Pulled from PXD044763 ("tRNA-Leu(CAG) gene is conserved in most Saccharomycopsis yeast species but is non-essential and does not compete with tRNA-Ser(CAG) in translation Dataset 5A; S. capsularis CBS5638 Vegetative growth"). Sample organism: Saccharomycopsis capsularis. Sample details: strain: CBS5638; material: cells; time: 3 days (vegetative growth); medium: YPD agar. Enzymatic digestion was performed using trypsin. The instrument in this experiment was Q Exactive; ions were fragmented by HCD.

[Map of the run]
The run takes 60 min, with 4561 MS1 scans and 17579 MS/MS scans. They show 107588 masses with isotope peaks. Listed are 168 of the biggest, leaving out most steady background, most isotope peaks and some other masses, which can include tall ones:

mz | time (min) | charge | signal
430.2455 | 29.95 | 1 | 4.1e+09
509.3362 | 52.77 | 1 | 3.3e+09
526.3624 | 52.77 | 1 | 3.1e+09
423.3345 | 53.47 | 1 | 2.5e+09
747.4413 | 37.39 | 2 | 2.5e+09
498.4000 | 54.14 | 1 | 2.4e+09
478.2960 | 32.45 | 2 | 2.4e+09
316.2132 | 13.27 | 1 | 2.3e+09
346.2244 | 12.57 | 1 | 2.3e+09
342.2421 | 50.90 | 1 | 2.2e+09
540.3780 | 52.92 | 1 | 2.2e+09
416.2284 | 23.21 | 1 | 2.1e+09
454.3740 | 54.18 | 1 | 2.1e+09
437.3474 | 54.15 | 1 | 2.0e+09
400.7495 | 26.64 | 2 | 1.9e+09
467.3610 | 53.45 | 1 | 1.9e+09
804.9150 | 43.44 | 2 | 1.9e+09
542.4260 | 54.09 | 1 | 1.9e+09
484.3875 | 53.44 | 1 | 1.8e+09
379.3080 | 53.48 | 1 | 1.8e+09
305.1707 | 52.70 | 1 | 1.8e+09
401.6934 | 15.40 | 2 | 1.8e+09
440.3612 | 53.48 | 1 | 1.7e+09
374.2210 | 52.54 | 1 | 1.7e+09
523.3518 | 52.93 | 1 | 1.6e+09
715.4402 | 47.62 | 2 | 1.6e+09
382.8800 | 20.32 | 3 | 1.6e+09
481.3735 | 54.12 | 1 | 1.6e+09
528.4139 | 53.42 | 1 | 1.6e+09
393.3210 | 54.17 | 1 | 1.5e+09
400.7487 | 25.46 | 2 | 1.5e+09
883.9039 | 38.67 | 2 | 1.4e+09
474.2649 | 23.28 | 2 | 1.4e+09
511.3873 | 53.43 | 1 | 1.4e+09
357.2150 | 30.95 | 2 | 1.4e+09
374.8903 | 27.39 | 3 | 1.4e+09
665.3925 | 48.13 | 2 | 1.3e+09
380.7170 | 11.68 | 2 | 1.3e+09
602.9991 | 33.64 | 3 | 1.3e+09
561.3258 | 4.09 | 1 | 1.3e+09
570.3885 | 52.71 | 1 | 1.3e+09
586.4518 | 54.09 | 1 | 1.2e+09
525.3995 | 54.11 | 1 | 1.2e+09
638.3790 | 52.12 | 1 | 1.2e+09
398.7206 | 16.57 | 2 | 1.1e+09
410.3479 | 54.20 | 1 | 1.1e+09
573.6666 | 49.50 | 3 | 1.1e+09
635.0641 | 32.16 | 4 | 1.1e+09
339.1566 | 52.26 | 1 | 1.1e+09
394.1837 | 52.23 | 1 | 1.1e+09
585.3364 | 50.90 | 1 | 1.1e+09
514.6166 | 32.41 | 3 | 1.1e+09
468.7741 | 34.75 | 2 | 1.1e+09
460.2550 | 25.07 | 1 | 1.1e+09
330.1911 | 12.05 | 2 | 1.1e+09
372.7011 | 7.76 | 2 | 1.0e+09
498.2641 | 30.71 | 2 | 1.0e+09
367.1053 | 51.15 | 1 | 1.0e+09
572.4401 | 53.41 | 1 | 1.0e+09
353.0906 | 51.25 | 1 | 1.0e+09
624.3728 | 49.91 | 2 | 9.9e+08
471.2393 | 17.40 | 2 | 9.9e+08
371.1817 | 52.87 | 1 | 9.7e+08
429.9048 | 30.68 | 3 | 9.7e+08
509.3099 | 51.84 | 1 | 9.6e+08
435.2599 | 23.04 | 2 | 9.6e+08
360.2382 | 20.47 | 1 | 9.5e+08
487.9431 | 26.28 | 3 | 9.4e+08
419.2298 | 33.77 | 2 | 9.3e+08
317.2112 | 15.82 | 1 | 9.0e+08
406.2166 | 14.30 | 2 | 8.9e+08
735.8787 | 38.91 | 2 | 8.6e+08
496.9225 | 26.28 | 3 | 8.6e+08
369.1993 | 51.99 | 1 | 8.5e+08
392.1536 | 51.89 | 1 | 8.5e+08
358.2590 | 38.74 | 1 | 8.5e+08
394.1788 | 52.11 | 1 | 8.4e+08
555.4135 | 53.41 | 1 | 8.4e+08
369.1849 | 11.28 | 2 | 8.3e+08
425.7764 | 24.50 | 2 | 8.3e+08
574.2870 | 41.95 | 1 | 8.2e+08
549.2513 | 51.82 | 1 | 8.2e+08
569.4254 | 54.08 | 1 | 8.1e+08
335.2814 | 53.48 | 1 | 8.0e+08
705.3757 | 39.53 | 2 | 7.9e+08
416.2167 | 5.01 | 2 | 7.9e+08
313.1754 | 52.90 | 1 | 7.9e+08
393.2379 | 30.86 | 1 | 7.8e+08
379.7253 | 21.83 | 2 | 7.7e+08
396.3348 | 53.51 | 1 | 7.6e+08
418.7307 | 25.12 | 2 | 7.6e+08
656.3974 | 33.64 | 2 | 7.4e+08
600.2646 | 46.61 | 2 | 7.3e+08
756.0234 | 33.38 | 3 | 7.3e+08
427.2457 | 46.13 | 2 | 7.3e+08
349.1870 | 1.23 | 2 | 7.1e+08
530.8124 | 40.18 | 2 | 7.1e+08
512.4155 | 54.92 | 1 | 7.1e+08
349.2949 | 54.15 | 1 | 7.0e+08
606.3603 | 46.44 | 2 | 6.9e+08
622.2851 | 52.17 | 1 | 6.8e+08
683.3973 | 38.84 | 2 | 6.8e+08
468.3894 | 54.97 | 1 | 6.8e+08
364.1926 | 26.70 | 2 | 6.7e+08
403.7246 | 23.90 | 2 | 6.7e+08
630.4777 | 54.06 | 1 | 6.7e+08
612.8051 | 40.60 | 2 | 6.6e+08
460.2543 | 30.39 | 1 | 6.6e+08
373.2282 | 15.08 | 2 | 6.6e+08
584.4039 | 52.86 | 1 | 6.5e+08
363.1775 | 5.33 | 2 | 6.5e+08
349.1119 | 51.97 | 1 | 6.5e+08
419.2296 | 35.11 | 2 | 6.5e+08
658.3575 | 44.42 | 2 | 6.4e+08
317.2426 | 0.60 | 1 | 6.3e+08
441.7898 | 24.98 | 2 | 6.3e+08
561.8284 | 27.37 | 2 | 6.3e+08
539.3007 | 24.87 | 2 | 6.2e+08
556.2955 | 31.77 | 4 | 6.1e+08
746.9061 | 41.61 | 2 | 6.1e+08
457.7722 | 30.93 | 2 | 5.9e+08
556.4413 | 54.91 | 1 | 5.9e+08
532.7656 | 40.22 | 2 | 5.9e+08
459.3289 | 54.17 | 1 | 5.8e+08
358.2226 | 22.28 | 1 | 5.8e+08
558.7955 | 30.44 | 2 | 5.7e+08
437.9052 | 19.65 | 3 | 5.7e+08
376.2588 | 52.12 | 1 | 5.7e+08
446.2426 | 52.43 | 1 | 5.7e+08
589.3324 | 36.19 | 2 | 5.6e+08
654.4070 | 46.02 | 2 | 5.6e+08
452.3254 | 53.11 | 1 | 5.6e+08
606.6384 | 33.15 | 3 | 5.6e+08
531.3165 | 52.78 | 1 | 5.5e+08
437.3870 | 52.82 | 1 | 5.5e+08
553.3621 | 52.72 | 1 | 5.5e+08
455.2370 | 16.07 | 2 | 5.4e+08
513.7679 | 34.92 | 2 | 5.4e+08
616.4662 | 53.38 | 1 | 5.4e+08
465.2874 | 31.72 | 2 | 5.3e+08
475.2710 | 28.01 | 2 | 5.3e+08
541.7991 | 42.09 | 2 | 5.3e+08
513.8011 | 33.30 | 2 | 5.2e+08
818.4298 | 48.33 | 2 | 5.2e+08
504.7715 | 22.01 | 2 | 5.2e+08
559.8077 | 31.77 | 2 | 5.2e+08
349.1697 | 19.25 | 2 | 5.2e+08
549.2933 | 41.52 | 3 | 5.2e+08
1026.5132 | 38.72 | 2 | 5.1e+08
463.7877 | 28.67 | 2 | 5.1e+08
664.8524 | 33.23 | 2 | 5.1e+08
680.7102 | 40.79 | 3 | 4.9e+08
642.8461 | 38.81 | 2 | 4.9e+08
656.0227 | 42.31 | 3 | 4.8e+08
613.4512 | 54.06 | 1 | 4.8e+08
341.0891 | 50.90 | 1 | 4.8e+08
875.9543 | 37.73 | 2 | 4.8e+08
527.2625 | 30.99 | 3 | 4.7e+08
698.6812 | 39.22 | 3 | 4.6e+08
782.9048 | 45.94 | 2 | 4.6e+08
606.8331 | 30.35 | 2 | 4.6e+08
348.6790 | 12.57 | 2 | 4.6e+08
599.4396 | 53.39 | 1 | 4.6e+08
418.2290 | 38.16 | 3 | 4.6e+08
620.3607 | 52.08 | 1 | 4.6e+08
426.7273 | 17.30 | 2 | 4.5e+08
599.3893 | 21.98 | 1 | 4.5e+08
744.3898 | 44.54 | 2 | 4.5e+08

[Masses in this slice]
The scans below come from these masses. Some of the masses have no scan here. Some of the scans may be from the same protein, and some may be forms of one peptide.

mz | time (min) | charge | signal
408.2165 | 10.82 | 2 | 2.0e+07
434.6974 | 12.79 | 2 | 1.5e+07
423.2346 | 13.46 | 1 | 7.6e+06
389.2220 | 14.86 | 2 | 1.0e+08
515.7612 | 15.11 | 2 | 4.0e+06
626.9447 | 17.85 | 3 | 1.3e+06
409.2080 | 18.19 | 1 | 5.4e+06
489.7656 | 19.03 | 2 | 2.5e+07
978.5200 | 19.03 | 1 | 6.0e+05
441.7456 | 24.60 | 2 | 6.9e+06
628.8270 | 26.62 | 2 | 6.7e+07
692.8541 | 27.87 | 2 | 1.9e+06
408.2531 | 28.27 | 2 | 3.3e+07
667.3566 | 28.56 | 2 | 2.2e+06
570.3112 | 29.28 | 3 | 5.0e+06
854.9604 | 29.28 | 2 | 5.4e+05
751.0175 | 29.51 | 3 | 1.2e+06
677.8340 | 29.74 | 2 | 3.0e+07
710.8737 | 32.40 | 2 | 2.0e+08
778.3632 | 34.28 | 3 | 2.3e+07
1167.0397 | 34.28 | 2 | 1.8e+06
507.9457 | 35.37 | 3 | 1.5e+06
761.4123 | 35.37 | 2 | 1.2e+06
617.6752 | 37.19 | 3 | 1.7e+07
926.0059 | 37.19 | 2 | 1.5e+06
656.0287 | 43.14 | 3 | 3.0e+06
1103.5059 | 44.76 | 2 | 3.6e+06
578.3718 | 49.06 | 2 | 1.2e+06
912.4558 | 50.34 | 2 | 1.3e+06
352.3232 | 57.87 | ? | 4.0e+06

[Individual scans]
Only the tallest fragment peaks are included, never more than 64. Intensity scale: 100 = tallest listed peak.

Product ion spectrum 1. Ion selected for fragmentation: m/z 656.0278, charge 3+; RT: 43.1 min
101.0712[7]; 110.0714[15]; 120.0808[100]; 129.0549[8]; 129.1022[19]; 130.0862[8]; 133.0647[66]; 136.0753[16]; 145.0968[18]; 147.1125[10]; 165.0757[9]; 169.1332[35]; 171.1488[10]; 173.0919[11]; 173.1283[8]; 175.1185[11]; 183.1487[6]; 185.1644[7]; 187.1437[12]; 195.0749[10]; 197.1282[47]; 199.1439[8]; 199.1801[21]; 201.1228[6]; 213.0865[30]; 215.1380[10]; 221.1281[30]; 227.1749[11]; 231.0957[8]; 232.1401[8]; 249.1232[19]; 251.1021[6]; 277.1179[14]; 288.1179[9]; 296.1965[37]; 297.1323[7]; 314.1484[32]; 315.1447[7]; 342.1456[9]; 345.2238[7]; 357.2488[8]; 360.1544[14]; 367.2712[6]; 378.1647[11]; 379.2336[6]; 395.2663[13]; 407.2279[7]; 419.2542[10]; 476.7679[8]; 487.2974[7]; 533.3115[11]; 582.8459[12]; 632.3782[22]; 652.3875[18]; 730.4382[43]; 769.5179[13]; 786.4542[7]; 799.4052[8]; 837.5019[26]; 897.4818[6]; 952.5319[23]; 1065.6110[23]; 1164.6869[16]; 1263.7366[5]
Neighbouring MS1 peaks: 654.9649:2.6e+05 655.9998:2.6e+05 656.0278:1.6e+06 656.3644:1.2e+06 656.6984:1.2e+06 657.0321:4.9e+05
Peak labels:
ion	m/z
H immonium	110.0714
F immonium	120.0808
int PV-CO	169.1332
int VV-CO	171.1488
y1	175.1185
int PV	197.1282
int VV	199.1439
int LL-CO	199.1801
b2-H2O	213.0865
int TF-CO	221.1281
int LL	227.1749
b2	231.0957
y2	232.1401
int TF	249.1232
int FE	277.1179
int PVV	296.1965
y3	345.2238
b3-H2O	360.1544
b3	378.1647
int PVVV	395.2663
y8 2+	419.2542
y9 2+	476.7679
y10 2+	533.3115
y11 2+	582.8459
y12 2+	632.3782
y6	652.3875
y14 2+	730.4382
y15-NH3 2+	786.4542
y8	837.5019
y9	952.5319
y10	1065.6110
y11	1164.6869
y12	1263.7366
ID: [Acetyl]-STFEPVVVIDGKGHLLGR 99%
Protein: Ribosomal 60S subunit protein L16A (DASC09_026570, A0AAV5QLA8, Saccharomycopsis crataegensis)

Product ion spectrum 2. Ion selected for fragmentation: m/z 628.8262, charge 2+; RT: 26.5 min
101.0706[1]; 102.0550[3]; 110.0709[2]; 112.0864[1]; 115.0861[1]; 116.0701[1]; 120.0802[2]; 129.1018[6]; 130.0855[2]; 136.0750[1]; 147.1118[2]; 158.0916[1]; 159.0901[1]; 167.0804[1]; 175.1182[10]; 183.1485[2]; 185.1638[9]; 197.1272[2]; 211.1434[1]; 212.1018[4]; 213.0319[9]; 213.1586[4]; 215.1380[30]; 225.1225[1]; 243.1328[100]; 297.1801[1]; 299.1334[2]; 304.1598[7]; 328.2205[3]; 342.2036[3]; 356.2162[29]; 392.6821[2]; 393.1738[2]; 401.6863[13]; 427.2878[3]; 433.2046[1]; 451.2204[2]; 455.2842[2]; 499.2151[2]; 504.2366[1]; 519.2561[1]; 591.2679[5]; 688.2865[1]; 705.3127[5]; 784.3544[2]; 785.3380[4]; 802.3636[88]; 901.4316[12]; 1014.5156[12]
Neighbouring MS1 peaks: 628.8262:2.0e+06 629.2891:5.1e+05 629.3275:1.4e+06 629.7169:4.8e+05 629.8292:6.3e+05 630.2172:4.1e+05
Peak labels:
ion	m/z
E immonium	102.0550
R-NH3 immonium	112.0864
y1-NH3	158.0916
y1	175.1182
int IV-CO	185.1638
int VP	197.1272
int PN	212.1018
int IV	213.1586
a2	215.1380
b2-H2O	225.1225
b2	243.1328
int PNS	299.1334
y2	304.1598
a3	328.2205
int EIV	342.2036
b3	356.2162
y7-H2O 2+	392.6821
y7-NH3 2+	393.1738
y7 2+	401.6863
a4	427.2878
y3	433.2046
y8 2+	451.2204
b4	455.2842
int PNSAE	499.2151
y4	504.2366
y5	591.2679
y6-NH3	688.2865
y6	705.3127
y7-H2O	784.3544
y7-NH3	785.3380
y7	802.3636
y8	901.4316
y9	1014.5156
ID: LEIVPNSAEER 99%
Protein: Alpha-S1-casein (CSN1S1, P02662, Bos taurus), a common contaminant

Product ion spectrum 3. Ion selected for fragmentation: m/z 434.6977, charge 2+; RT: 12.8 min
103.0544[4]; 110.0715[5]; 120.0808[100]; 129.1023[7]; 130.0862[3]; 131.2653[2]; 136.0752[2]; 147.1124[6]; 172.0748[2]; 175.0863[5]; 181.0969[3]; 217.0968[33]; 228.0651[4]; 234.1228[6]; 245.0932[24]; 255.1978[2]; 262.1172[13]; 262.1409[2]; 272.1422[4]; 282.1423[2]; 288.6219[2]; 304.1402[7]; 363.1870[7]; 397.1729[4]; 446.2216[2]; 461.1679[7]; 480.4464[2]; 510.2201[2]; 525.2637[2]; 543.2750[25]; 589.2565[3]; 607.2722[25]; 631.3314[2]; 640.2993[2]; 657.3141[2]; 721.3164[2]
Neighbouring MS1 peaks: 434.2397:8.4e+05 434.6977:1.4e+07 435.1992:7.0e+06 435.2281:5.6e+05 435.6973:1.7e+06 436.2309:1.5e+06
Peak labels:
ion	m/z
F immonium	120.0808
y1-H2O	129.1023
y1-NH3	130.0862
y1	147.1124
a2	234.1228
b2-NH3	245.0932
b2	262.1172
y2	262.1409
y5-CH4SO 2+	272.1422
y5 2+	304.1402
y3	363.1870
y4-CH4SO	446.2216
int PM[Oxidation]TD	461.1679
y4	510.2201
y5-CH4SO	543.2750
y5-H2O	589.2565
y5	607.2722
y6-CH4SO	657.3141
y6	721.3164
ID: FNPM[Oxidation]TDK 99%
Protein: Aconitate hydratase, mitochondrial (DASC09_030410, A0AAV5QMB7, Saccharomycopsis crataegensis)

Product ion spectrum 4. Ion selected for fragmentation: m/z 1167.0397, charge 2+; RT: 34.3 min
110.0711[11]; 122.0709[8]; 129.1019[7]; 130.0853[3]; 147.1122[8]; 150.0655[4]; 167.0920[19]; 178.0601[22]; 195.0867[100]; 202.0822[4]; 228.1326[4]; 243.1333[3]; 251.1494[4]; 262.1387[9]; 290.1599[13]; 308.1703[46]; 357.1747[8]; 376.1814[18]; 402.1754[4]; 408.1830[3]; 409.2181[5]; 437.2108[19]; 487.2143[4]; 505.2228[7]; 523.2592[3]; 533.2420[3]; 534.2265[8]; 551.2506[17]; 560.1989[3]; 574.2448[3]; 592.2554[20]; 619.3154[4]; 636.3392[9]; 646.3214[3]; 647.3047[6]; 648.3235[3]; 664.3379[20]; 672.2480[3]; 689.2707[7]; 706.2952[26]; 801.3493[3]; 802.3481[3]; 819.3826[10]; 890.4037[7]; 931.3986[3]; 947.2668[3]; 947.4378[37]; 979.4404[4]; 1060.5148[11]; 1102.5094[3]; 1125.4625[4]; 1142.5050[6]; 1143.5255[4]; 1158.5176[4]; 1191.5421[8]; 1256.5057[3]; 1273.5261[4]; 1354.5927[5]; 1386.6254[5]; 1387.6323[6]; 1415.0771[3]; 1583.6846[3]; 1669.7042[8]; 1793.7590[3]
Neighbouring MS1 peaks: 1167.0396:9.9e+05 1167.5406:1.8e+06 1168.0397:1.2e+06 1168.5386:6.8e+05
Peak labels:
ion	m/z
H immonium	110.0711
y1-H2O	129.1019
y1-NH3	130.0853
y1	147.1122
a2	167.0920
b2	195.0867
int SN	202.0822
int NI	228.1326
int LQ[Deamidated]	243.1333
int HL	251.1494
y2	262.1387
b3-H2O	290.1599
b3	308.1703
int LQ[Deamidated]N	357.1747
y3	376.1814
a4	409.2181
b4	437.2108
y4-H2O	487.2143
y4	505.2228
a5	523.2592
b5-H2O	533.2420
b5-NH3	534.2265
b5	551.2506
y5-H2O	574.2448
y5	592.2554
a6	636.3392
b6-H2O	646.3214
b6-NH3	647.3047
b6	664.3379
y6-NH3	689.2707
y6	706.2952
y7-NH3	802.3481
y7	819.3826
y9	947.4378
y10	1060.5148
b10	1142.5050
precursor-NH3 2+	1158.5176
b12	1386.6254
b12 13C	1387.6323
ID: GHLQ[Deamidated]NISNNYMIGAINSENDK 95%
Protein: Aconitate hydratase, mitochondrial (DASC09_030410, A0AAV5QMB7, Saccharomycopsis crataegensis)

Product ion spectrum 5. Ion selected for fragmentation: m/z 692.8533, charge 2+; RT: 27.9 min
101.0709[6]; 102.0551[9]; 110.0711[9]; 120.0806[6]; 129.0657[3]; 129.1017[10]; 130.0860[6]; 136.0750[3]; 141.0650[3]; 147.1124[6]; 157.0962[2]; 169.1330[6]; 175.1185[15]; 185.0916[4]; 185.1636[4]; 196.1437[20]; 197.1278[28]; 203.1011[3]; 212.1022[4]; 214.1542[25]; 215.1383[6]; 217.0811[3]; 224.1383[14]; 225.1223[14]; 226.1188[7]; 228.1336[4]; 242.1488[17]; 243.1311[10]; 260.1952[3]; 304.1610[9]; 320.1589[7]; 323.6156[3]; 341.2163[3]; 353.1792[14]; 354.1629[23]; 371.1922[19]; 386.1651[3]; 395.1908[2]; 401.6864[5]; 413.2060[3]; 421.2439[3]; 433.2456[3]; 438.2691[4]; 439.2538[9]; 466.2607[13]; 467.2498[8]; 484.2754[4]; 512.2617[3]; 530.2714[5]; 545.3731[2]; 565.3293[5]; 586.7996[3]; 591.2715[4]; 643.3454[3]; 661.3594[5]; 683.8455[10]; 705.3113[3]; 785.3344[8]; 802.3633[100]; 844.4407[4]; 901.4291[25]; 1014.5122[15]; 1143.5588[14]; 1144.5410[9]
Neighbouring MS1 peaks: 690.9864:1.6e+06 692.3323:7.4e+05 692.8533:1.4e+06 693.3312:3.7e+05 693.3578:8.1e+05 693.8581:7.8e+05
Relative to scan 2, this peptide measures about 128.05 Da heavier. The peaks in common include scan 2's y1, y2, y5, y6, y7, y7 2+, y8 and y9. Shifted by that mass: scan 2's b2 to 371.1922 (b3 here), b3 to 484.2754 (b4 here).
Peak labels:
ion	m/z
a1	101.0709
E immonium	102.0551
int VP-CO	169.1330
y1	175.1185
int VP	197.1278
int PN	212.1022
a2	214.1542
int LE-CO	215.1383
b2-H2O	224.1383
b2-NH3	225.1223
b2	242.1488
int LE	243.1311
y2	304.1610
b3-H2O	353.1792
b3-NH3	354.1629
b3	371.1922
y7 2+	401.6864
int EIVP	439.2538
b4-H2O	466.2607
b4-NH3	467.2498
b4	484.2754
b5-H2O	565.3293
y5	591.2715
precursor-H2O 2+	683.8455
y6	705.3113
y7-NH3	785.3344
y7	802.3633
y8	901.4291
y9	1014.5122
y10	1143.5588
ID: QLEIVPNSAEER 99%
Protein: Alpha-S1-casein (CSN1S1, P02662, Bos taurus), a common contaminant

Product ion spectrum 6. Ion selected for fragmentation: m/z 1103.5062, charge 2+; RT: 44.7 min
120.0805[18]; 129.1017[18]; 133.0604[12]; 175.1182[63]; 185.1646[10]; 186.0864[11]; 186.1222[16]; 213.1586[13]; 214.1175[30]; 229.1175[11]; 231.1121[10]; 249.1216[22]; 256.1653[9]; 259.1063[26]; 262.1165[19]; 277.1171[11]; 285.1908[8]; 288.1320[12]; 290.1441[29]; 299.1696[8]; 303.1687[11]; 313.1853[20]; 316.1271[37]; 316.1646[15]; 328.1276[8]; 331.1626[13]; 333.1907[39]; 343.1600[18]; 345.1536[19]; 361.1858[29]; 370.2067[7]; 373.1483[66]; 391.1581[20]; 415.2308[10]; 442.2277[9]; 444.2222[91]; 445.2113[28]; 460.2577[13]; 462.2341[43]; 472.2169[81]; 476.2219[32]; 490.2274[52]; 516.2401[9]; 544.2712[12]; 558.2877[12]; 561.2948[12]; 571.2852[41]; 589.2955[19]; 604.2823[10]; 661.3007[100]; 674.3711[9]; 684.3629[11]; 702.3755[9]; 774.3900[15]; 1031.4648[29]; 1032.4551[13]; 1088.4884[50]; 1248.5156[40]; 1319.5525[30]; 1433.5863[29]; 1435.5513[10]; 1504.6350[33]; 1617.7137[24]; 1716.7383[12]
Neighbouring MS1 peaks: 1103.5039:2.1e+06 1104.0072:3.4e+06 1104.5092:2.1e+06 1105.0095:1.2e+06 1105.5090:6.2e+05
Peak labels:
ion	m/z
F immonium	120.0805
y1	175.1182
int VL-CO	185.1646
int AN	186.0864
int VL	213.1586
int GGV	214.1175
a2	249.1216
int GVV	256.1653
b2-H2O	259.1063
int FGG	262.1165
b2	277.1171
y2	290.1441
int LAN	299.1696
int GGVV	313.1853
b3-H2O	316.1271
int FGGV	361.1858
int LANA	370.2067
b4-H2O	373.1483
b4	391.1581
a5	462.2341
b5-H2O	472.2169
y3	476.2219
b5	490.2274
b6-H2O	571.2852
b6	589.2955
y4	604.2823
y5	661.3007
b7-H2O	684.3629
b7	702.3755
y6	774.3900
y8	1031.4648
y9	1088.4884
y10	1248.5156
y11	1319.5525
y12	1433.5863
y13	1504.6350
y14	1617.7137
ID: EFGGVVLANAC[Carbamidomethyl]GPC[Carbamidomethyl]IGQWDR 99%
Protein: Aconitate hydratase, mitochondrial (DASC09_030410, A0AAV5QMB7, Saccharomycopsis crataegensis)

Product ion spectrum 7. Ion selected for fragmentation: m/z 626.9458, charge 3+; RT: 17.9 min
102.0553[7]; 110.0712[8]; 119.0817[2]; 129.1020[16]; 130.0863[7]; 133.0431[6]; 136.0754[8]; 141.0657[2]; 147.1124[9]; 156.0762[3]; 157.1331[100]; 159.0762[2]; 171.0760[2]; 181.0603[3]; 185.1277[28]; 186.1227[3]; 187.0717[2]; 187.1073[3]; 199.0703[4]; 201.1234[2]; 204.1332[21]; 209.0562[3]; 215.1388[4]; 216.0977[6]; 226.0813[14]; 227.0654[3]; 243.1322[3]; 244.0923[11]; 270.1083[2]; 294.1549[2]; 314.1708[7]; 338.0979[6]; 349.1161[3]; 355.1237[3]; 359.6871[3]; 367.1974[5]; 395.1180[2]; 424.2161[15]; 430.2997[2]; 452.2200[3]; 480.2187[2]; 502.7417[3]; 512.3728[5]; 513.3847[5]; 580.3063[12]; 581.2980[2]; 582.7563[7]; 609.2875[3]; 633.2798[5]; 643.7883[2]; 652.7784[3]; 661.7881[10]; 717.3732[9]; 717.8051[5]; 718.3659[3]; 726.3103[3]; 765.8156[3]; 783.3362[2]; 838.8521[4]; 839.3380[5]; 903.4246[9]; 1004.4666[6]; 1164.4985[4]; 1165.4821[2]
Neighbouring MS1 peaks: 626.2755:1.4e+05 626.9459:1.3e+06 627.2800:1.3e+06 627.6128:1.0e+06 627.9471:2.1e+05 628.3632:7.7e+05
Peak labels: none made
ID: none found

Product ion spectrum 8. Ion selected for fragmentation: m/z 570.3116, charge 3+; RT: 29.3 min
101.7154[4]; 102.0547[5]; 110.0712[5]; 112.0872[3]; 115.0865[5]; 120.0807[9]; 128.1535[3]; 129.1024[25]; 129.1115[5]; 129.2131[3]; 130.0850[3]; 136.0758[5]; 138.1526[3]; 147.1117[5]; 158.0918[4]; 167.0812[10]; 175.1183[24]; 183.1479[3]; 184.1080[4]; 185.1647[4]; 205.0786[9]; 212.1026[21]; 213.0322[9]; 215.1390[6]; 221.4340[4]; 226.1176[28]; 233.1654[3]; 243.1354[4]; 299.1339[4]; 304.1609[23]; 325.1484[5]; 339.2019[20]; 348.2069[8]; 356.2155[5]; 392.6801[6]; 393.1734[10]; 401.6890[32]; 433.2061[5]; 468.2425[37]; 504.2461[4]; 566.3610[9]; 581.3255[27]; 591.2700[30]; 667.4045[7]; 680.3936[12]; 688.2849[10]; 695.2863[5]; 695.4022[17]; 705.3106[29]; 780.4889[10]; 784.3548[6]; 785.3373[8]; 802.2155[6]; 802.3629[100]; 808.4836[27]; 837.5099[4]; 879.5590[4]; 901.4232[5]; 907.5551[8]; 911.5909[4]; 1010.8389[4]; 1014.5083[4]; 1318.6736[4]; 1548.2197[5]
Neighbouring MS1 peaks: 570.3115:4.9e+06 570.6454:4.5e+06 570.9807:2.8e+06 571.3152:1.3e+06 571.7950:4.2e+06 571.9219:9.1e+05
Compared with scan 5, this peptide measures about 324.22 Da heavier. Recurring here: scan 5's y1, y2, y5, y6, y7, y7 2+, y8 and y9. Shifted by that mass: scan 5's b2 to 566.3610 (b5 here), b3 to 695.4022 (b6 here), b4 to 808.4836 (b7 here).
Peak labels:
ion	m/z
E immonium	102.0547
R-NH3 immonium	112.0872
R immonium	129.1115
y1-NH3	158.0918
y1	175.1183
int PN-CO	184.1080
int PN	212.1026
int PQ	226.1176
int PNS	299.1339
y2	304.1609
b6-H2O 2+	339.2019
b6 2+	348.2069
int LEI	356.2155
y7-H2O 2+	392.6801
y7-NH3 2+	393.1734
y7 2+	401.6890
y3	433.2061
int PQLE	468.2425
y4	504.2461
b5	566.3610
int PQLEI	581.3255
y5	591.2700
a6	667.4045
int PQLEIV	680.3936
y6-NH3	688.2849
b6	695.4022
y6	705.3106
a7	780.4889
y7-H2O	784.3548
y7-NH3	785.3373
y7	802.3629
b7	808.4836
a8	879.5590
y8	901.4232
b8	907.5551
y9	1014.5083
ID: KVPQLEIVPNSAEER 99%
Protein: Alpha-S1-casein (CSN1S1, P02662, Bos taurus), a common contaminant

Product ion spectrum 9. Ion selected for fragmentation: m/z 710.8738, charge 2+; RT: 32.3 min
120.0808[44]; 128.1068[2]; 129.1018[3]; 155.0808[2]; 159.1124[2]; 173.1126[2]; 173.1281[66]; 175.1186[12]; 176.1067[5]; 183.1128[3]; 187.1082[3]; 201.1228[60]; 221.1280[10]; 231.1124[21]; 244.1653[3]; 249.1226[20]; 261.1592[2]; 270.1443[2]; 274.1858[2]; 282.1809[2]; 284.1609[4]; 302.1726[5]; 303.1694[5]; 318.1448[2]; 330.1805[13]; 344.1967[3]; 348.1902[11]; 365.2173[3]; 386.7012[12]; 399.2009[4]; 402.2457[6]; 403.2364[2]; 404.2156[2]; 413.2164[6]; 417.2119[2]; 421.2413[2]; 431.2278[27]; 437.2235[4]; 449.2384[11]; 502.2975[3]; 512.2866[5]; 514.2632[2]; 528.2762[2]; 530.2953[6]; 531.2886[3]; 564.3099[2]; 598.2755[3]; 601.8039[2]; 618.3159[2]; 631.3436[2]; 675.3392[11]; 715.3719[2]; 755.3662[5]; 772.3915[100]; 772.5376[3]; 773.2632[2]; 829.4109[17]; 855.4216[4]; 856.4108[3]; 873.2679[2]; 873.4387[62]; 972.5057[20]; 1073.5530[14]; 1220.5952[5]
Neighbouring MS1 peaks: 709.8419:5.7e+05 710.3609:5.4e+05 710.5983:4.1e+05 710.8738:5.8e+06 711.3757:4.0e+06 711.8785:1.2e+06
Peak labels:
ion	m/z
F immonium	120.0808
int PG	155.0808
a2	173.1281
y1	175.1186
b2-H2O	183.1128
b2	201.1228
int FT-CO	221.1280
int FT-H2O	231.1124
int FT	249.1226
int IF	261.1592
y2	274.1858
b3-H2O	330.1805
b3	348.1902
y7 2+	386.7012
y3	402.2457
a4	421.2413
b4-H2O	431.2278
y8 2+	437.2235
b4	449.2384
y4-NH3	514.2632
y10-H2O 2+	528.2762
b5-H2O	530.2953
y4	531.2886
y11-H2O 2+	601.8039
y5	618.3159
b6-H2O	631.3436
y6	675.3392
y7-NH3	755.3662
y7	772.3915
y8-H2O	855.4216
y8-NH3	856.4108
y8	873.4387
y9	972.5057
y10	1073.5530
ID: SIFTVTPGSEQVR 99%
Protein: Aconitate hydratase, mitochondrial (DASC09_030410, A0AAV5QMB7, Saccharomycopsis crataegensis)

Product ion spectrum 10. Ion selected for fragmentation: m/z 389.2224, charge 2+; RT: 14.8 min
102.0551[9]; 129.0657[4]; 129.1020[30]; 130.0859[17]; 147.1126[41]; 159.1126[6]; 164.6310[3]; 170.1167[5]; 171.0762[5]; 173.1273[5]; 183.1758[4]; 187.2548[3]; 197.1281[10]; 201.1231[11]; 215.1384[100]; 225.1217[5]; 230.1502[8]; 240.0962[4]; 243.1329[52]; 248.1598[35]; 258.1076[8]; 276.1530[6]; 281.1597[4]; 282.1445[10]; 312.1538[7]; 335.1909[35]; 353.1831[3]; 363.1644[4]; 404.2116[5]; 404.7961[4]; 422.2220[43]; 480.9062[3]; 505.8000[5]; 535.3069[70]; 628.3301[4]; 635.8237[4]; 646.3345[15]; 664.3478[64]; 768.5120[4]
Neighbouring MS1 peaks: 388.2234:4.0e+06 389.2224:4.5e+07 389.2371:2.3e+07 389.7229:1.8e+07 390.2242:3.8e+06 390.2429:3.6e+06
Peak labels:
ion	m/z
E immonium	102.0551
y1-H2O	129.1020
y1-NH3	130.0859
y1	147.1126
int LS-CO	173.1273
int LS	201.1231
a2	215.1384
b2-H2O	225.1217
y2-H2O	230.1502
b2	243.1329
y2	248.1598
y3	335.1909
y4-H2O	404.2116
y4	422.2220
y5	535.3069
y6-H2O	646.3345
y6	664.3478
ID: IELSSTK 98%
Protein: Hsp70 family ATPase (DASC09_040250, A0AAV5QP65, Saccharomycopsis crataegensis)

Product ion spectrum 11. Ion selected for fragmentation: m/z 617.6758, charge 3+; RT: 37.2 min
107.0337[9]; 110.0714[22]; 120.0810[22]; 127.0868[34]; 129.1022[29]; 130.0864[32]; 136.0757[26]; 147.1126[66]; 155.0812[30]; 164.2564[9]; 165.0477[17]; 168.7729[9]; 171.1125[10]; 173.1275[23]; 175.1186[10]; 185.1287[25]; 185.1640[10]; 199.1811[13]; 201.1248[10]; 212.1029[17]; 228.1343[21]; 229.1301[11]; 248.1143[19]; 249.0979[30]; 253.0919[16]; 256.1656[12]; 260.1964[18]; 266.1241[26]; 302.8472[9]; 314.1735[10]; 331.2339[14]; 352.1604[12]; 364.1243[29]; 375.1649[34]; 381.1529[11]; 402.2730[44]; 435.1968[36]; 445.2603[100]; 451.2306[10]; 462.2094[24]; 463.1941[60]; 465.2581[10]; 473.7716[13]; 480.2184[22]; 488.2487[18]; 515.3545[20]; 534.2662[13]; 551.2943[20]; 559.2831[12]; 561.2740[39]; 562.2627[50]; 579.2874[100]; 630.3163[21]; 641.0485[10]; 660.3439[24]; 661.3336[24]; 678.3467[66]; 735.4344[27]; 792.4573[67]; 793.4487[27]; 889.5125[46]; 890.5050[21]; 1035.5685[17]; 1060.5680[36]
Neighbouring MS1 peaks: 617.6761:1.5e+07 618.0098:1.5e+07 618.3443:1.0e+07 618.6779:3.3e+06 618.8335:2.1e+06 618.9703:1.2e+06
Peak labels:
ion	m/z
H immonium	110.0714
int GP-CO	127.0868
y1-H2O	129.1022
y1-NH3	130.0864
Y immonium	136.0757
y1	147.1126
int GP	155.0812
int IG	171.1125
int IA	185.1287
int GGP	212.1029
int IGG	228.1343
b2-H2O	248.1143
b2-NH3	249.0979
int HD	253.0919
int IAA	256.1656
y2	260.1964
b2	266.1241
y3	331.2339
int HDV	352.1604
b3-NH3	364.1243
int PGGY	375.1649
b3	381.1529
y4	402.2730
y9 2+	445.2603
int HDVV	451.2306
b4-H2O	462.2094
b4-NH3	463.1941
y10-NH3 2+	465.2581
y10 2+	473.7716
b4	480.2184
int PGGYI	488.2487
y5	515.3545
a5	551.2943
int PGGYIA	559.2831
b5-H2O	561.2740
b5-NH3	562.2627
b5	579.2874
b6-H2O	660.3439
b6-NH3	661.3336
y7	735.4344
y8	792.4573
y17 2+	793.4487
y9	889.5125
y12	1060.5680
ID: QHDVVVIGGGPGGYIAAIK 99%
Protein: Dihydrolipoyl dehydrogenase (DASC09_015950, A0AAV5QH61, Saccharomycopsis crataegensis)

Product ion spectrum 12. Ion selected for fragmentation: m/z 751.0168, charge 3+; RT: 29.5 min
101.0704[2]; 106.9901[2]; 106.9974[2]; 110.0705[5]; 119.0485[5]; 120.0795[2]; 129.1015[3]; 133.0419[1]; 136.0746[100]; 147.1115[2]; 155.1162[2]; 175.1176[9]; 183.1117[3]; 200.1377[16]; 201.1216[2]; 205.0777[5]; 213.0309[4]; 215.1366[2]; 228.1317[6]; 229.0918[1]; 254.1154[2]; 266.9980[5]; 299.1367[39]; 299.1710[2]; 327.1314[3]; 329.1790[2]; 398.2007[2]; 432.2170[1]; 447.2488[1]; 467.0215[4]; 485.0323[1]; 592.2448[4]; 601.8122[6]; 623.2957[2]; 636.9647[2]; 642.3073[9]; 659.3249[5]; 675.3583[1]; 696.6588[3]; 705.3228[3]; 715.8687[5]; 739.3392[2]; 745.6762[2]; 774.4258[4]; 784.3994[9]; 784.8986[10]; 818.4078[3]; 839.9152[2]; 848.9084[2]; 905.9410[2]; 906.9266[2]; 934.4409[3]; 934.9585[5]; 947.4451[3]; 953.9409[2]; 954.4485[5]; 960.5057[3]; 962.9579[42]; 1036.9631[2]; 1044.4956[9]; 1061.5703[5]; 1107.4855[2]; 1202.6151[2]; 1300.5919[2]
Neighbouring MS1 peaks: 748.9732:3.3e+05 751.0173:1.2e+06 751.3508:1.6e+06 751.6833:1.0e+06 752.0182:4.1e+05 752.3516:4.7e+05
Peak labels:
ion	m/z
Q immonium	101.0704
C(cam) immonium	133.0419
Y immonium	136.0746
y1	175.1176
int NI-CO	200.1377
int NI	228.1317
int GGN	229.0918
a2	299.1367
b2	327.1314
y3	432.2170
y4	592.2448
y5	705.3228
y6	818.4078
y7	947.4451
ID: YYGGNENIDKM[Oxidation]EILC[Carbamidomethyl]QER as its M+3 isotope 55%; else something unlisted 45%
Protein: Serine hydroxymethyltransferase (DASC09_043300, A0AAV5QR33, Saccharomycopsis crataegensis), if the peptide is right

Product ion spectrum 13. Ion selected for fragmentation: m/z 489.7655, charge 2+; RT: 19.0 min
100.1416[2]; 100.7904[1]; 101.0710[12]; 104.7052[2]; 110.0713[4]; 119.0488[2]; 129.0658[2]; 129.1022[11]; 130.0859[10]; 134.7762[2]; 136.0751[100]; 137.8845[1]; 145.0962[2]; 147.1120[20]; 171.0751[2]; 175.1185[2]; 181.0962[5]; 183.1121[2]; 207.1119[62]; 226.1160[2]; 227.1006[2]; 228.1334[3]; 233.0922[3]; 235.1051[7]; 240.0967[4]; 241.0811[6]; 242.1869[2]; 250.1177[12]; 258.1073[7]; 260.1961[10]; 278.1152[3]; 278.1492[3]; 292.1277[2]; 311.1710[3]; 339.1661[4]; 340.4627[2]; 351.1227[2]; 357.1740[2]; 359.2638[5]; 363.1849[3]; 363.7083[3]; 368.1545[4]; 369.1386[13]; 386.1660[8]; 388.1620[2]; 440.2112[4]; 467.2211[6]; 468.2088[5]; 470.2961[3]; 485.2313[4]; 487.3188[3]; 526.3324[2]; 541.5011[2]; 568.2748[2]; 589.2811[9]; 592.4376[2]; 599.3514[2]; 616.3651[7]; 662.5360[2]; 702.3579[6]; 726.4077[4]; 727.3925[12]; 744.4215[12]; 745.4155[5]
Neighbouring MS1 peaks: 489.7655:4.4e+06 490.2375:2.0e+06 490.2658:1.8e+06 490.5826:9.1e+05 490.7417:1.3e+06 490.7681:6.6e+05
Peak labels:
ion	m/z
Q immonium	101.0710
y1-H2O	129.1022
y1-NH3	130.0859
Y immonium	136.0751
y1	147.1120
a2	207.1119
int QV	228.1334
b2	235.1051
int QE-H2O	240.0967
y2-H2O	242.1869
int QE	258.1073
y2	260.1961
int YQ	292.1277
int EQV-H2O	339.1661
int EQV	357.1740
y3	359.2638
y6-H2O 2+	363.7083
int QEQ-H2O	368.1545
int QEQ	386.1660
y4-NH3	470.2961
int QEQV	485.2313
y4	487.3188
y5	616.3651
y6-H2O	726.4077
y6-NH3	727.3925
y6	744.4215
ID: AYQEQVLK 95%
Protein: Serine hydroxymethyltransferase (DASC09_043300, A0AAV5QR33, Saccharomycopsis crataegensis)

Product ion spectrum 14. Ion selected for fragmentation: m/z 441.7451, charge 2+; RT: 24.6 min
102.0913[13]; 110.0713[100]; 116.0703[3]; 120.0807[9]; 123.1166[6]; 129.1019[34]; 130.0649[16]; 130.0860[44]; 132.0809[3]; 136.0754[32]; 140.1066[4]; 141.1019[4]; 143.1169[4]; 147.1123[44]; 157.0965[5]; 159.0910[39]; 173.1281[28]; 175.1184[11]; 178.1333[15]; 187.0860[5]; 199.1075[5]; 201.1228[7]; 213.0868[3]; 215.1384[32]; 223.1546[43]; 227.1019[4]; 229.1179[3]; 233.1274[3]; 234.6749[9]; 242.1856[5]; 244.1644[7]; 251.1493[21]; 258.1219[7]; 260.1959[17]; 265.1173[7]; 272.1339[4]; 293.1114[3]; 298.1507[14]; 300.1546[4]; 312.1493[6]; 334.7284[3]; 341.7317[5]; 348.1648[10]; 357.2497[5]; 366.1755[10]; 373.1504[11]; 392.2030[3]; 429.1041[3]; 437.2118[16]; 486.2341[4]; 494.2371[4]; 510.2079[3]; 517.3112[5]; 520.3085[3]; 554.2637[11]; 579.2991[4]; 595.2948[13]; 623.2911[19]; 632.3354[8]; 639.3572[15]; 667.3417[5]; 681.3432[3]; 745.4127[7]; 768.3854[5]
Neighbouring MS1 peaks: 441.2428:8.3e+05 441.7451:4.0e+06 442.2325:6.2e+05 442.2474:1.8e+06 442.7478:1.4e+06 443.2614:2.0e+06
Peak labels:
ion	m/z
H immonium	110.0713
y1-H2O	129.1019
y1-NH3	130.0860
y1	147.1123
W immonium	159.0910
int ID-CO	201.1228
a2	223.1546
int ID	229.1179
y2-H2O	242.1856
b2	251.1493
int AW	258.1219
y2	260.1959
int IDA	300.1546
b5 2+	312.1493
b3-H2O	348.1648
b3	366.1755
int DAW	373.1504
b4	437.2118
int IDAW	486.2341
y4	517.3112
a5	595.2948
b5	623.2911
y5	632.3354
ID: HIDAWLK 99%
Protein: Pex5 protein (DASC09_022850, A0AAV5QJ34, Saccharomycopsis crataegensis)

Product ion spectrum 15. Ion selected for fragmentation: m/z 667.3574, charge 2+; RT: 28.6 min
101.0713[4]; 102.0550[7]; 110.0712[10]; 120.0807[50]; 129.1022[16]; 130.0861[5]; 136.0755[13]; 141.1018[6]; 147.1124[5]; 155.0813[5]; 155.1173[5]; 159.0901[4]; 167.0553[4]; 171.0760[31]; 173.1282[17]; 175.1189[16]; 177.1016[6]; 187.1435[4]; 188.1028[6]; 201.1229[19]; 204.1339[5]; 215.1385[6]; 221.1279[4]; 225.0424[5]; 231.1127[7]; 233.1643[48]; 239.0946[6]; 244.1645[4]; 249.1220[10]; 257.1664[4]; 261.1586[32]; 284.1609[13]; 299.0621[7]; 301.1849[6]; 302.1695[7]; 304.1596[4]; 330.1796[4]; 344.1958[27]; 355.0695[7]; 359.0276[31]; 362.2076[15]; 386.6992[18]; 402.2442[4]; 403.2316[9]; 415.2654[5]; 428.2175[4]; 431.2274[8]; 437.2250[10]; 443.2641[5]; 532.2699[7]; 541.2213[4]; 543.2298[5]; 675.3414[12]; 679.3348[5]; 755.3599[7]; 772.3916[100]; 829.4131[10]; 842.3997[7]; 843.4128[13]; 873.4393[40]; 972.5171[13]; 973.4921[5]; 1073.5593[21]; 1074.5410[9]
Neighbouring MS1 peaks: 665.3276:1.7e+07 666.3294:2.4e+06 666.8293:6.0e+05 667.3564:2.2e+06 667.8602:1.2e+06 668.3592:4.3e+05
Against scan 9, this peptide measures about 87.03 Da lighter. Recurring here: that scan's y3, y6, y7, y7 2+, y8, y8 2+, y9 and y10. Moved by the same mass: scan 9's b3 to 261.1586 (b2 here), b4 to 362.2076 (b3 here).
Peak labels:
ion	m/z
Q immonium	101.0713
E immonium	102.0550
F immonium	120.0807
int PG	155.0813
int TV-CO	173.1282
y1	175.1189
int TV	201.1229
int FT-CO	221.1279
int FT-H2O	231.1127
a2	233.1643
int FT	249.1220
b2	261.1586
int TVT-H2O	284.1609
int TVT	302.1695
b3-H2O	344.1958
b3	362.2076
y7 2+	386.6992
y3	402.2442
y8-H2O 2+	428.2175
y8 2+	437.2250
b4-H2O	443.2641
y6	675.3414
y7-NH3	755.3599
y7	772.3916
y8	873.4393
y9	972.5171
y10	1073.5593
ID: IFTVTPGSEQVR 99%
Protein: Aconitate hydratase, mitochondrial (DASC09_030410, A0AAV5QMB7, Saccharomycopsis crataegensis)

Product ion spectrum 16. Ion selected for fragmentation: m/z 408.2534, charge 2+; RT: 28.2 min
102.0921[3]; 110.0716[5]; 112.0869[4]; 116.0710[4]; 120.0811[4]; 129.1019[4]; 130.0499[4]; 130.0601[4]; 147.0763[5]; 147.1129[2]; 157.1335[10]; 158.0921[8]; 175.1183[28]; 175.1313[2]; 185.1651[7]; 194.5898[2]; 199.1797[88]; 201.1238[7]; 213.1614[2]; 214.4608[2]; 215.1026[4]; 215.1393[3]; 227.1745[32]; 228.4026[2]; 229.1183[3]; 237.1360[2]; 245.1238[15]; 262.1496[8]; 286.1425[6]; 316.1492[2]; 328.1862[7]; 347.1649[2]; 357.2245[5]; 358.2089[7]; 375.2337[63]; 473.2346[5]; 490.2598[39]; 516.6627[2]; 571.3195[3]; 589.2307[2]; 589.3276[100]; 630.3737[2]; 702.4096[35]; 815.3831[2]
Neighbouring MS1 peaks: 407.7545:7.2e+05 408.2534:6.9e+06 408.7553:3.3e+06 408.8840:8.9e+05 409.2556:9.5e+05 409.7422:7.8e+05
Peak labels:
ion	m/z
R-NH3 immonium	112.0869
y1-NH3	158.0921
y1	175.1183
a2	199.1797
int IS	201.1238
int VD	215.1026
b2	227.1745
int DI	229.1183
y2-NH3	245.1238
y2	262.1496
int DIS	316.1492
int LVD	328.1862
y3-H2O	357.2245
y3-NH3	358.2089
y3	375.2337
y4-NH3	473.2346
y4	490.2598
y5-H2O	571.3195
y5	589.3276
y6	702.4096
ID: ILVDISR 99%
Protein: T-complex protein 1 subunit eta (DASC09_019350, A0AAV5QJQ4, Saccharomycopsis crataegensis)

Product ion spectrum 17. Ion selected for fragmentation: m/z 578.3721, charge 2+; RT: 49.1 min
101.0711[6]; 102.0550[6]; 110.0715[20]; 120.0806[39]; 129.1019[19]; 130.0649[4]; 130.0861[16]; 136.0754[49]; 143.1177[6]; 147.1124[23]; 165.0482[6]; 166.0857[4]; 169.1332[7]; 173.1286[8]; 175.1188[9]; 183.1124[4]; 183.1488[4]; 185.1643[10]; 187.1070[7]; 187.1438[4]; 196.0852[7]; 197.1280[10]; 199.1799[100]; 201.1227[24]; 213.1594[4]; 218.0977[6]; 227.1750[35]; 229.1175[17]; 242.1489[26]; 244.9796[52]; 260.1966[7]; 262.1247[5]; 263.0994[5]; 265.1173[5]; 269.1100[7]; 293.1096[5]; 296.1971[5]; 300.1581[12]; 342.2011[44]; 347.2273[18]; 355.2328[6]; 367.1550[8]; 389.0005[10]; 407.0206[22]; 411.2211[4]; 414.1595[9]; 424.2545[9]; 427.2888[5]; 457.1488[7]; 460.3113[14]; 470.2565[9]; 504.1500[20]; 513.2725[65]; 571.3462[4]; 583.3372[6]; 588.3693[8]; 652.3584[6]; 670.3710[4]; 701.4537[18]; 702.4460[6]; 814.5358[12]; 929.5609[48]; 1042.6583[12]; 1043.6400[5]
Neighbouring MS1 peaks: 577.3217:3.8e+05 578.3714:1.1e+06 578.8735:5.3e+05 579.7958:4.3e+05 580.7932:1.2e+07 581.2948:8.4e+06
Peak labels: none made
ID: unknown

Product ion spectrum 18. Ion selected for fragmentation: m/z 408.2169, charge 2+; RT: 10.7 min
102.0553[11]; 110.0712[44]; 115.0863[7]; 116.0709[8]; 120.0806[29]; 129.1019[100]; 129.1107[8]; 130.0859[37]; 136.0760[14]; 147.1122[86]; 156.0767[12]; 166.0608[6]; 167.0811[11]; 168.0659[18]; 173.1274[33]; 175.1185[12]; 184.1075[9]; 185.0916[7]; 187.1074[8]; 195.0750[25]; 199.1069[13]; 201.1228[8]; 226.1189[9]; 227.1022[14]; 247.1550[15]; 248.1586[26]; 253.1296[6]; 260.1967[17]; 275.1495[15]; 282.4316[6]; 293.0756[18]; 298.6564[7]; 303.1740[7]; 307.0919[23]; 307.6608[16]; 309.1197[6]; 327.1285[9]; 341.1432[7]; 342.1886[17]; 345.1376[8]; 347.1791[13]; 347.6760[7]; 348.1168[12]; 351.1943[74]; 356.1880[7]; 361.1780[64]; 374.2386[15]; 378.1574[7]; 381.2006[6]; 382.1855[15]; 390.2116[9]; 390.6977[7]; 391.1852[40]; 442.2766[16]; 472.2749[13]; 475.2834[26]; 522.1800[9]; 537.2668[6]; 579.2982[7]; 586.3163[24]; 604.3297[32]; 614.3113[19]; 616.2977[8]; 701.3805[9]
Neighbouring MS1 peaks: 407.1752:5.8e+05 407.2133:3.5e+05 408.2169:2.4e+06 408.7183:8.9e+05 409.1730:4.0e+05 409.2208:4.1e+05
Peak labels:
ion	m/z
E immonium	102.0553
y1-H2O	129.1019
y1-NH3	130.0859
y1	147.1122
a2	184.1075
b2-NH3	195.0750
y2	260.1967
int ETN-H2O	327.1285
b3	341.1432
y6-H2O 2+	342.1886
int ETN	345.1376
y6 2+	351.1943
y3	374.2386
y4	475.2834
y5-H2O	586.3163
y5	604.3297
y6	701.3805
ID: NPETNLK 99%
Protein: Catalase (DASC09_003310, A0AAV5QE31, Saccharomycopsis crataegensis)

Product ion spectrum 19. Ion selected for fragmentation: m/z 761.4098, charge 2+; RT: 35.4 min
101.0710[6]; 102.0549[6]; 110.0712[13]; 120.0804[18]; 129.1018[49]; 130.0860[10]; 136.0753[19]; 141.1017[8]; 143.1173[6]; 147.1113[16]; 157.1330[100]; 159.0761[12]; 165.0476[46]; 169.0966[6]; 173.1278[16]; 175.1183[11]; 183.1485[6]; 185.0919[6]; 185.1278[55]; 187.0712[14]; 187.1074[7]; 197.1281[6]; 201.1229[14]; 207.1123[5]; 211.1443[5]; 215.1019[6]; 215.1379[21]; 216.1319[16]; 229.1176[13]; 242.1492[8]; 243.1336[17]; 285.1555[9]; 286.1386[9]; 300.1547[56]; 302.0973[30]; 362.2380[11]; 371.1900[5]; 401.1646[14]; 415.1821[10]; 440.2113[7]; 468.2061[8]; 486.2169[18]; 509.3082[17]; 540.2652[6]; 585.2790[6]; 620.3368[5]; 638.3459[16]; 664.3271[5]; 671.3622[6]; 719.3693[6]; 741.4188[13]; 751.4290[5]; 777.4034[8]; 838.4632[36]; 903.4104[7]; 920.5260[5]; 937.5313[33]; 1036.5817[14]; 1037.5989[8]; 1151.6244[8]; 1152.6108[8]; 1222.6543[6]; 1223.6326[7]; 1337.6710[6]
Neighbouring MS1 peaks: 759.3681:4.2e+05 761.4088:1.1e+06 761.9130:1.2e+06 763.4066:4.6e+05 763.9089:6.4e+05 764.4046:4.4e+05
Peak labels:
ion	m/z
E immonium	102.0549
F immonium	120.0804
y1-H2O	129.1018
y1-NH3	130.0860
y1	147.1113
a2	157.1330
int DA-CO	159.0761
int VS-H2O	169.0966
int SI-CO	173.1278
b2	185.1278
int DA	187.0712
int VS	187.1074
int SI	201.1229
int DV	215.1019
int IE-CO	215.1379
int SK	216.1319
int LD	229.1176
int IE	243.1336
int ADV	286.1386
b3	300.1547
int DAD	302.0973
y3	362.2380
b4	371.1900
int DADV	401.1646
int LDAD	415.1821
b5-H2O	468.2061
b5	486.2169
y4	509.3082
b6	585.2790
y5-H2O	620.3368
y5	638.3459
y6	751.4290
y7	838.4632
y8	937.5313
y10	1151.6244
y11	1222.6543
y12	1337.6710
ID: ALDADVVSIEFSKK 99%
Protein: 5-methyltetrahydropteroyltriglutamate--homocysteine S-methyltransferase (DASC09_046730, A0AAV5QT74, Saccharomycopsis crataegensis)

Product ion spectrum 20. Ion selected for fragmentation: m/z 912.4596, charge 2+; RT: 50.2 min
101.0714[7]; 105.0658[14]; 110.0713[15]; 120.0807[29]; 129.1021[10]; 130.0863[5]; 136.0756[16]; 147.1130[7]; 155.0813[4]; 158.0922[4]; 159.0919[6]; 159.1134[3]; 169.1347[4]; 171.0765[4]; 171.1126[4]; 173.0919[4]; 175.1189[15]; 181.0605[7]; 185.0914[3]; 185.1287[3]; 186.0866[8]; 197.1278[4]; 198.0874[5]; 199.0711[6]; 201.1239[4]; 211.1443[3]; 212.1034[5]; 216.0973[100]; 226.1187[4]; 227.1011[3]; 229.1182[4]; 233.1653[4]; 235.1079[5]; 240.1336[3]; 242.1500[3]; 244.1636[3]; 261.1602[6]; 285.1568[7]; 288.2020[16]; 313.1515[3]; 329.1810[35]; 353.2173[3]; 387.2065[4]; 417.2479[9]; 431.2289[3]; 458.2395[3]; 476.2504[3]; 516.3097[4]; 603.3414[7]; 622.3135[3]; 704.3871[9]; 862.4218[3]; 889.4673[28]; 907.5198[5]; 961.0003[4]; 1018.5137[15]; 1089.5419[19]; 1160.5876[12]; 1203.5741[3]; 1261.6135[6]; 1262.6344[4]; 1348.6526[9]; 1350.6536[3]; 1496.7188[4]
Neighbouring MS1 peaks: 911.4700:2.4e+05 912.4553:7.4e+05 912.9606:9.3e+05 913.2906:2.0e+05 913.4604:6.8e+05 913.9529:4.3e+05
Peak labels:
ion	m/z
Q immonium	101.0714
F immonium	120.0807
b2-H2O	212.1034
b3	329.1810
b4-H2O	458.2395
b4	476.2504
y6	603.3414
y7	704.3871
y9	889.4673
y12	1160.5876
b12-H2O	1203.5741
y13	1261.6135
y14	1348.6526
ID: TQVFSTGVDGQTAVDISV 80%; else something unlisted 20%
Protein: a variant or close relative of Hsp70 family ATPase (DASC09_040250, A0AAV5QP65, Saccharomycopsis crataegensis), if the peptide is right

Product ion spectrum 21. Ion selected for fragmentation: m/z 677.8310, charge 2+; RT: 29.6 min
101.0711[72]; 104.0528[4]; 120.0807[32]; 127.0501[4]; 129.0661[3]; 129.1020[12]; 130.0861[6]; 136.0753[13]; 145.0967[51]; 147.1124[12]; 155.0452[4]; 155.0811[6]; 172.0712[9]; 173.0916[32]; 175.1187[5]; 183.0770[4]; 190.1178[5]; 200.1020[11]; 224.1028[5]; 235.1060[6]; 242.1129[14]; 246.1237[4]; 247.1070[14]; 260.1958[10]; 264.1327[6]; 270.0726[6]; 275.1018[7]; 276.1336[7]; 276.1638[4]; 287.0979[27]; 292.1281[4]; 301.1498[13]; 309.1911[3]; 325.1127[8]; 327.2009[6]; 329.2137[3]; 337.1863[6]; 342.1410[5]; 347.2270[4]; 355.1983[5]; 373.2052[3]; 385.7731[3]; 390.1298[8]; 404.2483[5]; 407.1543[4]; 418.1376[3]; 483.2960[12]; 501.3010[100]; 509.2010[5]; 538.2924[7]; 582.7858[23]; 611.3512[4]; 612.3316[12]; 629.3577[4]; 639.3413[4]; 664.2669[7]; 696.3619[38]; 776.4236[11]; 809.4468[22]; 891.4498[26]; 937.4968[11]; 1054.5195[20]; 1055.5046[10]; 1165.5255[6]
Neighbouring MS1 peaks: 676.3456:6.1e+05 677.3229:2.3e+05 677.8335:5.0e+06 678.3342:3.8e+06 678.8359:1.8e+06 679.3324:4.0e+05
Peak labels:
ion	m/z
Q immonium	101.0711
M immonium	104.0528
Y immonium	136.0753
b2-NH3	155.0452
b2	172.0712
y1	175.1187
b3-NH3	270.0726
y2	276.1638
b3	287.0979
b4	418.1376
y4	538.2924
y5	639.3413
y6	696.3619
y7	809.4468
y8	937.4968
ID: GNDMQIGTYVTR 90%
Protein: NADH-ubiquinone oxidoreductase 78 kDa subunit, mitochondrial (DASC09_024410, A0AAV5QKI3, Saccharomycopsis crataegensis)

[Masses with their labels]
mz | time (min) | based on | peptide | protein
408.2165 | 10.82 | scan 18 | NPETNLK | Catalase (A0AAV5QE31)
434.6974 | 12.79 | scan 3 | FNPM[Oxidation]TDK | Aconitate hydratase, mitochondrial (A0AAV5QMB7)
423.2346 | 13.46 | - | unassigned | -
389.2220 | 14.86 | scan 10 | IELSSTK | Hsp70 family ATPase (A0AAV5QP65)
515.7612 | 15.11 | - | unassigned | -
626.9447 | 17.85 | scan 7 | unassigned | -
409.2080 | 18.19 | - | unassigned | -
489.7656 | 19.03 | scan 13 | AYQEQVLK | Serine hydroxymethyltransferase (A0AAV5QR33)
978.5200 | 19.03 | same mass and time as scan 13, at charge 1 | AYQEQVLK | Serine hydroxymethyltransferase (A0AAV5QR33)
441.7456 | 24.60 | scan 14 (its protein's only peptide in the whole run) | HIDAWLK | Pex5 protein (A0AAV5QJ34) (rests on one peptide)
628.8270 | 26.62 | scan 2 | LEIVPNSAEER | CSN1S1 of Bos taurus, a contaminant
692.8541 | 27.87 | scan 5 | QLEIVPNSAEER | CSN1S1 of Bos taurus, a contaminant
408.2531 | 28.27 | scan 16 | ILVDISR | T-complex protein 1 subunit eta (A0AAV5QJQ4)
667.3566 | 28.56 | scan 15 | IFTVTPGSEQVR | Aconitate hydratase, mitochondrial (A0AAV5QMB7)
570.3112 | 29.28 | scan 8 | KVPQLEIVPNSAEER | CSN1S1 of Bos taurus, a contaminant
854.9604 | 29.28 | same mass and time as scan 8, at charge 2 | KVPQLEIVPNSAEER | CSN1S1 of Bos taurus, a contaminant
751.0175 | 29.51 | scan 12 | YYGGNENIDKM[Oxidation]EILC[Carbamidomethyl]QER as its M+3 isotope (uncertain) | Serine hydroxymethyltransferase (A0AAV5QR33), if the peptide is right
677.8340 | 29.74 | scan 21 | GNDMQIGTYVTR | NADH-ubiquinone oxidoreductase 78 kDa subunit, mitochondrial (A0AAV5QKI3)
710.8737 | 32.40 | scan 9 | SIFTVTPGSEQVR | Aconitate hydratase, mitochondrial (A0AAV5QMB7)
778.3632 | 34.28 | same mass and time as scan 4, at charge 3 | GHLQ[Deamidated]NISNNYMIGAINSENDK | Aconitate hydratase, mitochondrial (A0AAV5QMB7)
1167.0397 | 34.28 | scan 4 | GHLQ[Deamidated]NISNNYMIGAINSENDK | Aconitate hydratase, mitochondrial (A0AAV5QMB7)
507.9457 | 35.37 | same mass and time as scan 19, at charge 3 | ALDADVVSIEFSKK | 5-methyltetrahydropteroyltriglutamate--homocysteine S-methyltransferase (A0AAV5QT74)
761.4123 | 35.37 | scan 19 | ALDADVVSIEFSKK | 5-methyltetrahydropteroyltriglutamate--homocysteine S-methyltransferase (A0AAV5QT74)
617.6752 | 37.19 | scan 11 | QHDVVVIGGGPGGYIAAIK | Dihydrolipoyl dehydrogenase (A0AAV5QH61)
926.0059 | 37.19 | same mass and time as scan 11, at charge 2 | QHDVVVIGGGPGGYIAAIK | Dihydrolipoyl dehydrogenase (A0AAV5QH61)
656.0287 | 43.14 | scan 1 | [Acetyl]-STFEPVVVIDGKGHLLGR | Ribosomal 60S subunit protein L16A (A0AAV5QLA8)
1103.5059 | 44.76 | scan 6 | EFGGVVLANAC[Carbamidomethyl]GPC[Carbamidomethyl]IGQWDR | Aconitate hydratase, mitochondrial (A0AAV5QMB7)
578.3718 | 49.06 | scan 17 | unassigned | -
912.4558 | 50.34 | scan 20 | TQVFSTGVDGQTAVDISV (uncertain) | a variant or close relative of Hsp70 family ATPase (A0AAV5QP65), if the peptide is right
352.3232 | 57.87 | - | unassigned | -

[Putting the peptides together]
- Scans 2, 5 and 8: 3 peptides of Alpha-S1-casein (CSN1S1, P02662, Bos taurus), a common contaminant. These scans cover residues 120-134 of its 214 residues.
- Scans 3, 4, 6, 9 and 15: 5 peptides of Aconitate hydratase, mitochondrial (DASC09_030410, A0AAV5QMB7, Saccharomycopsis crataegensis). These scans cover residues 414-426, 440-459, 509-515 and 610-630 of its 784 residues.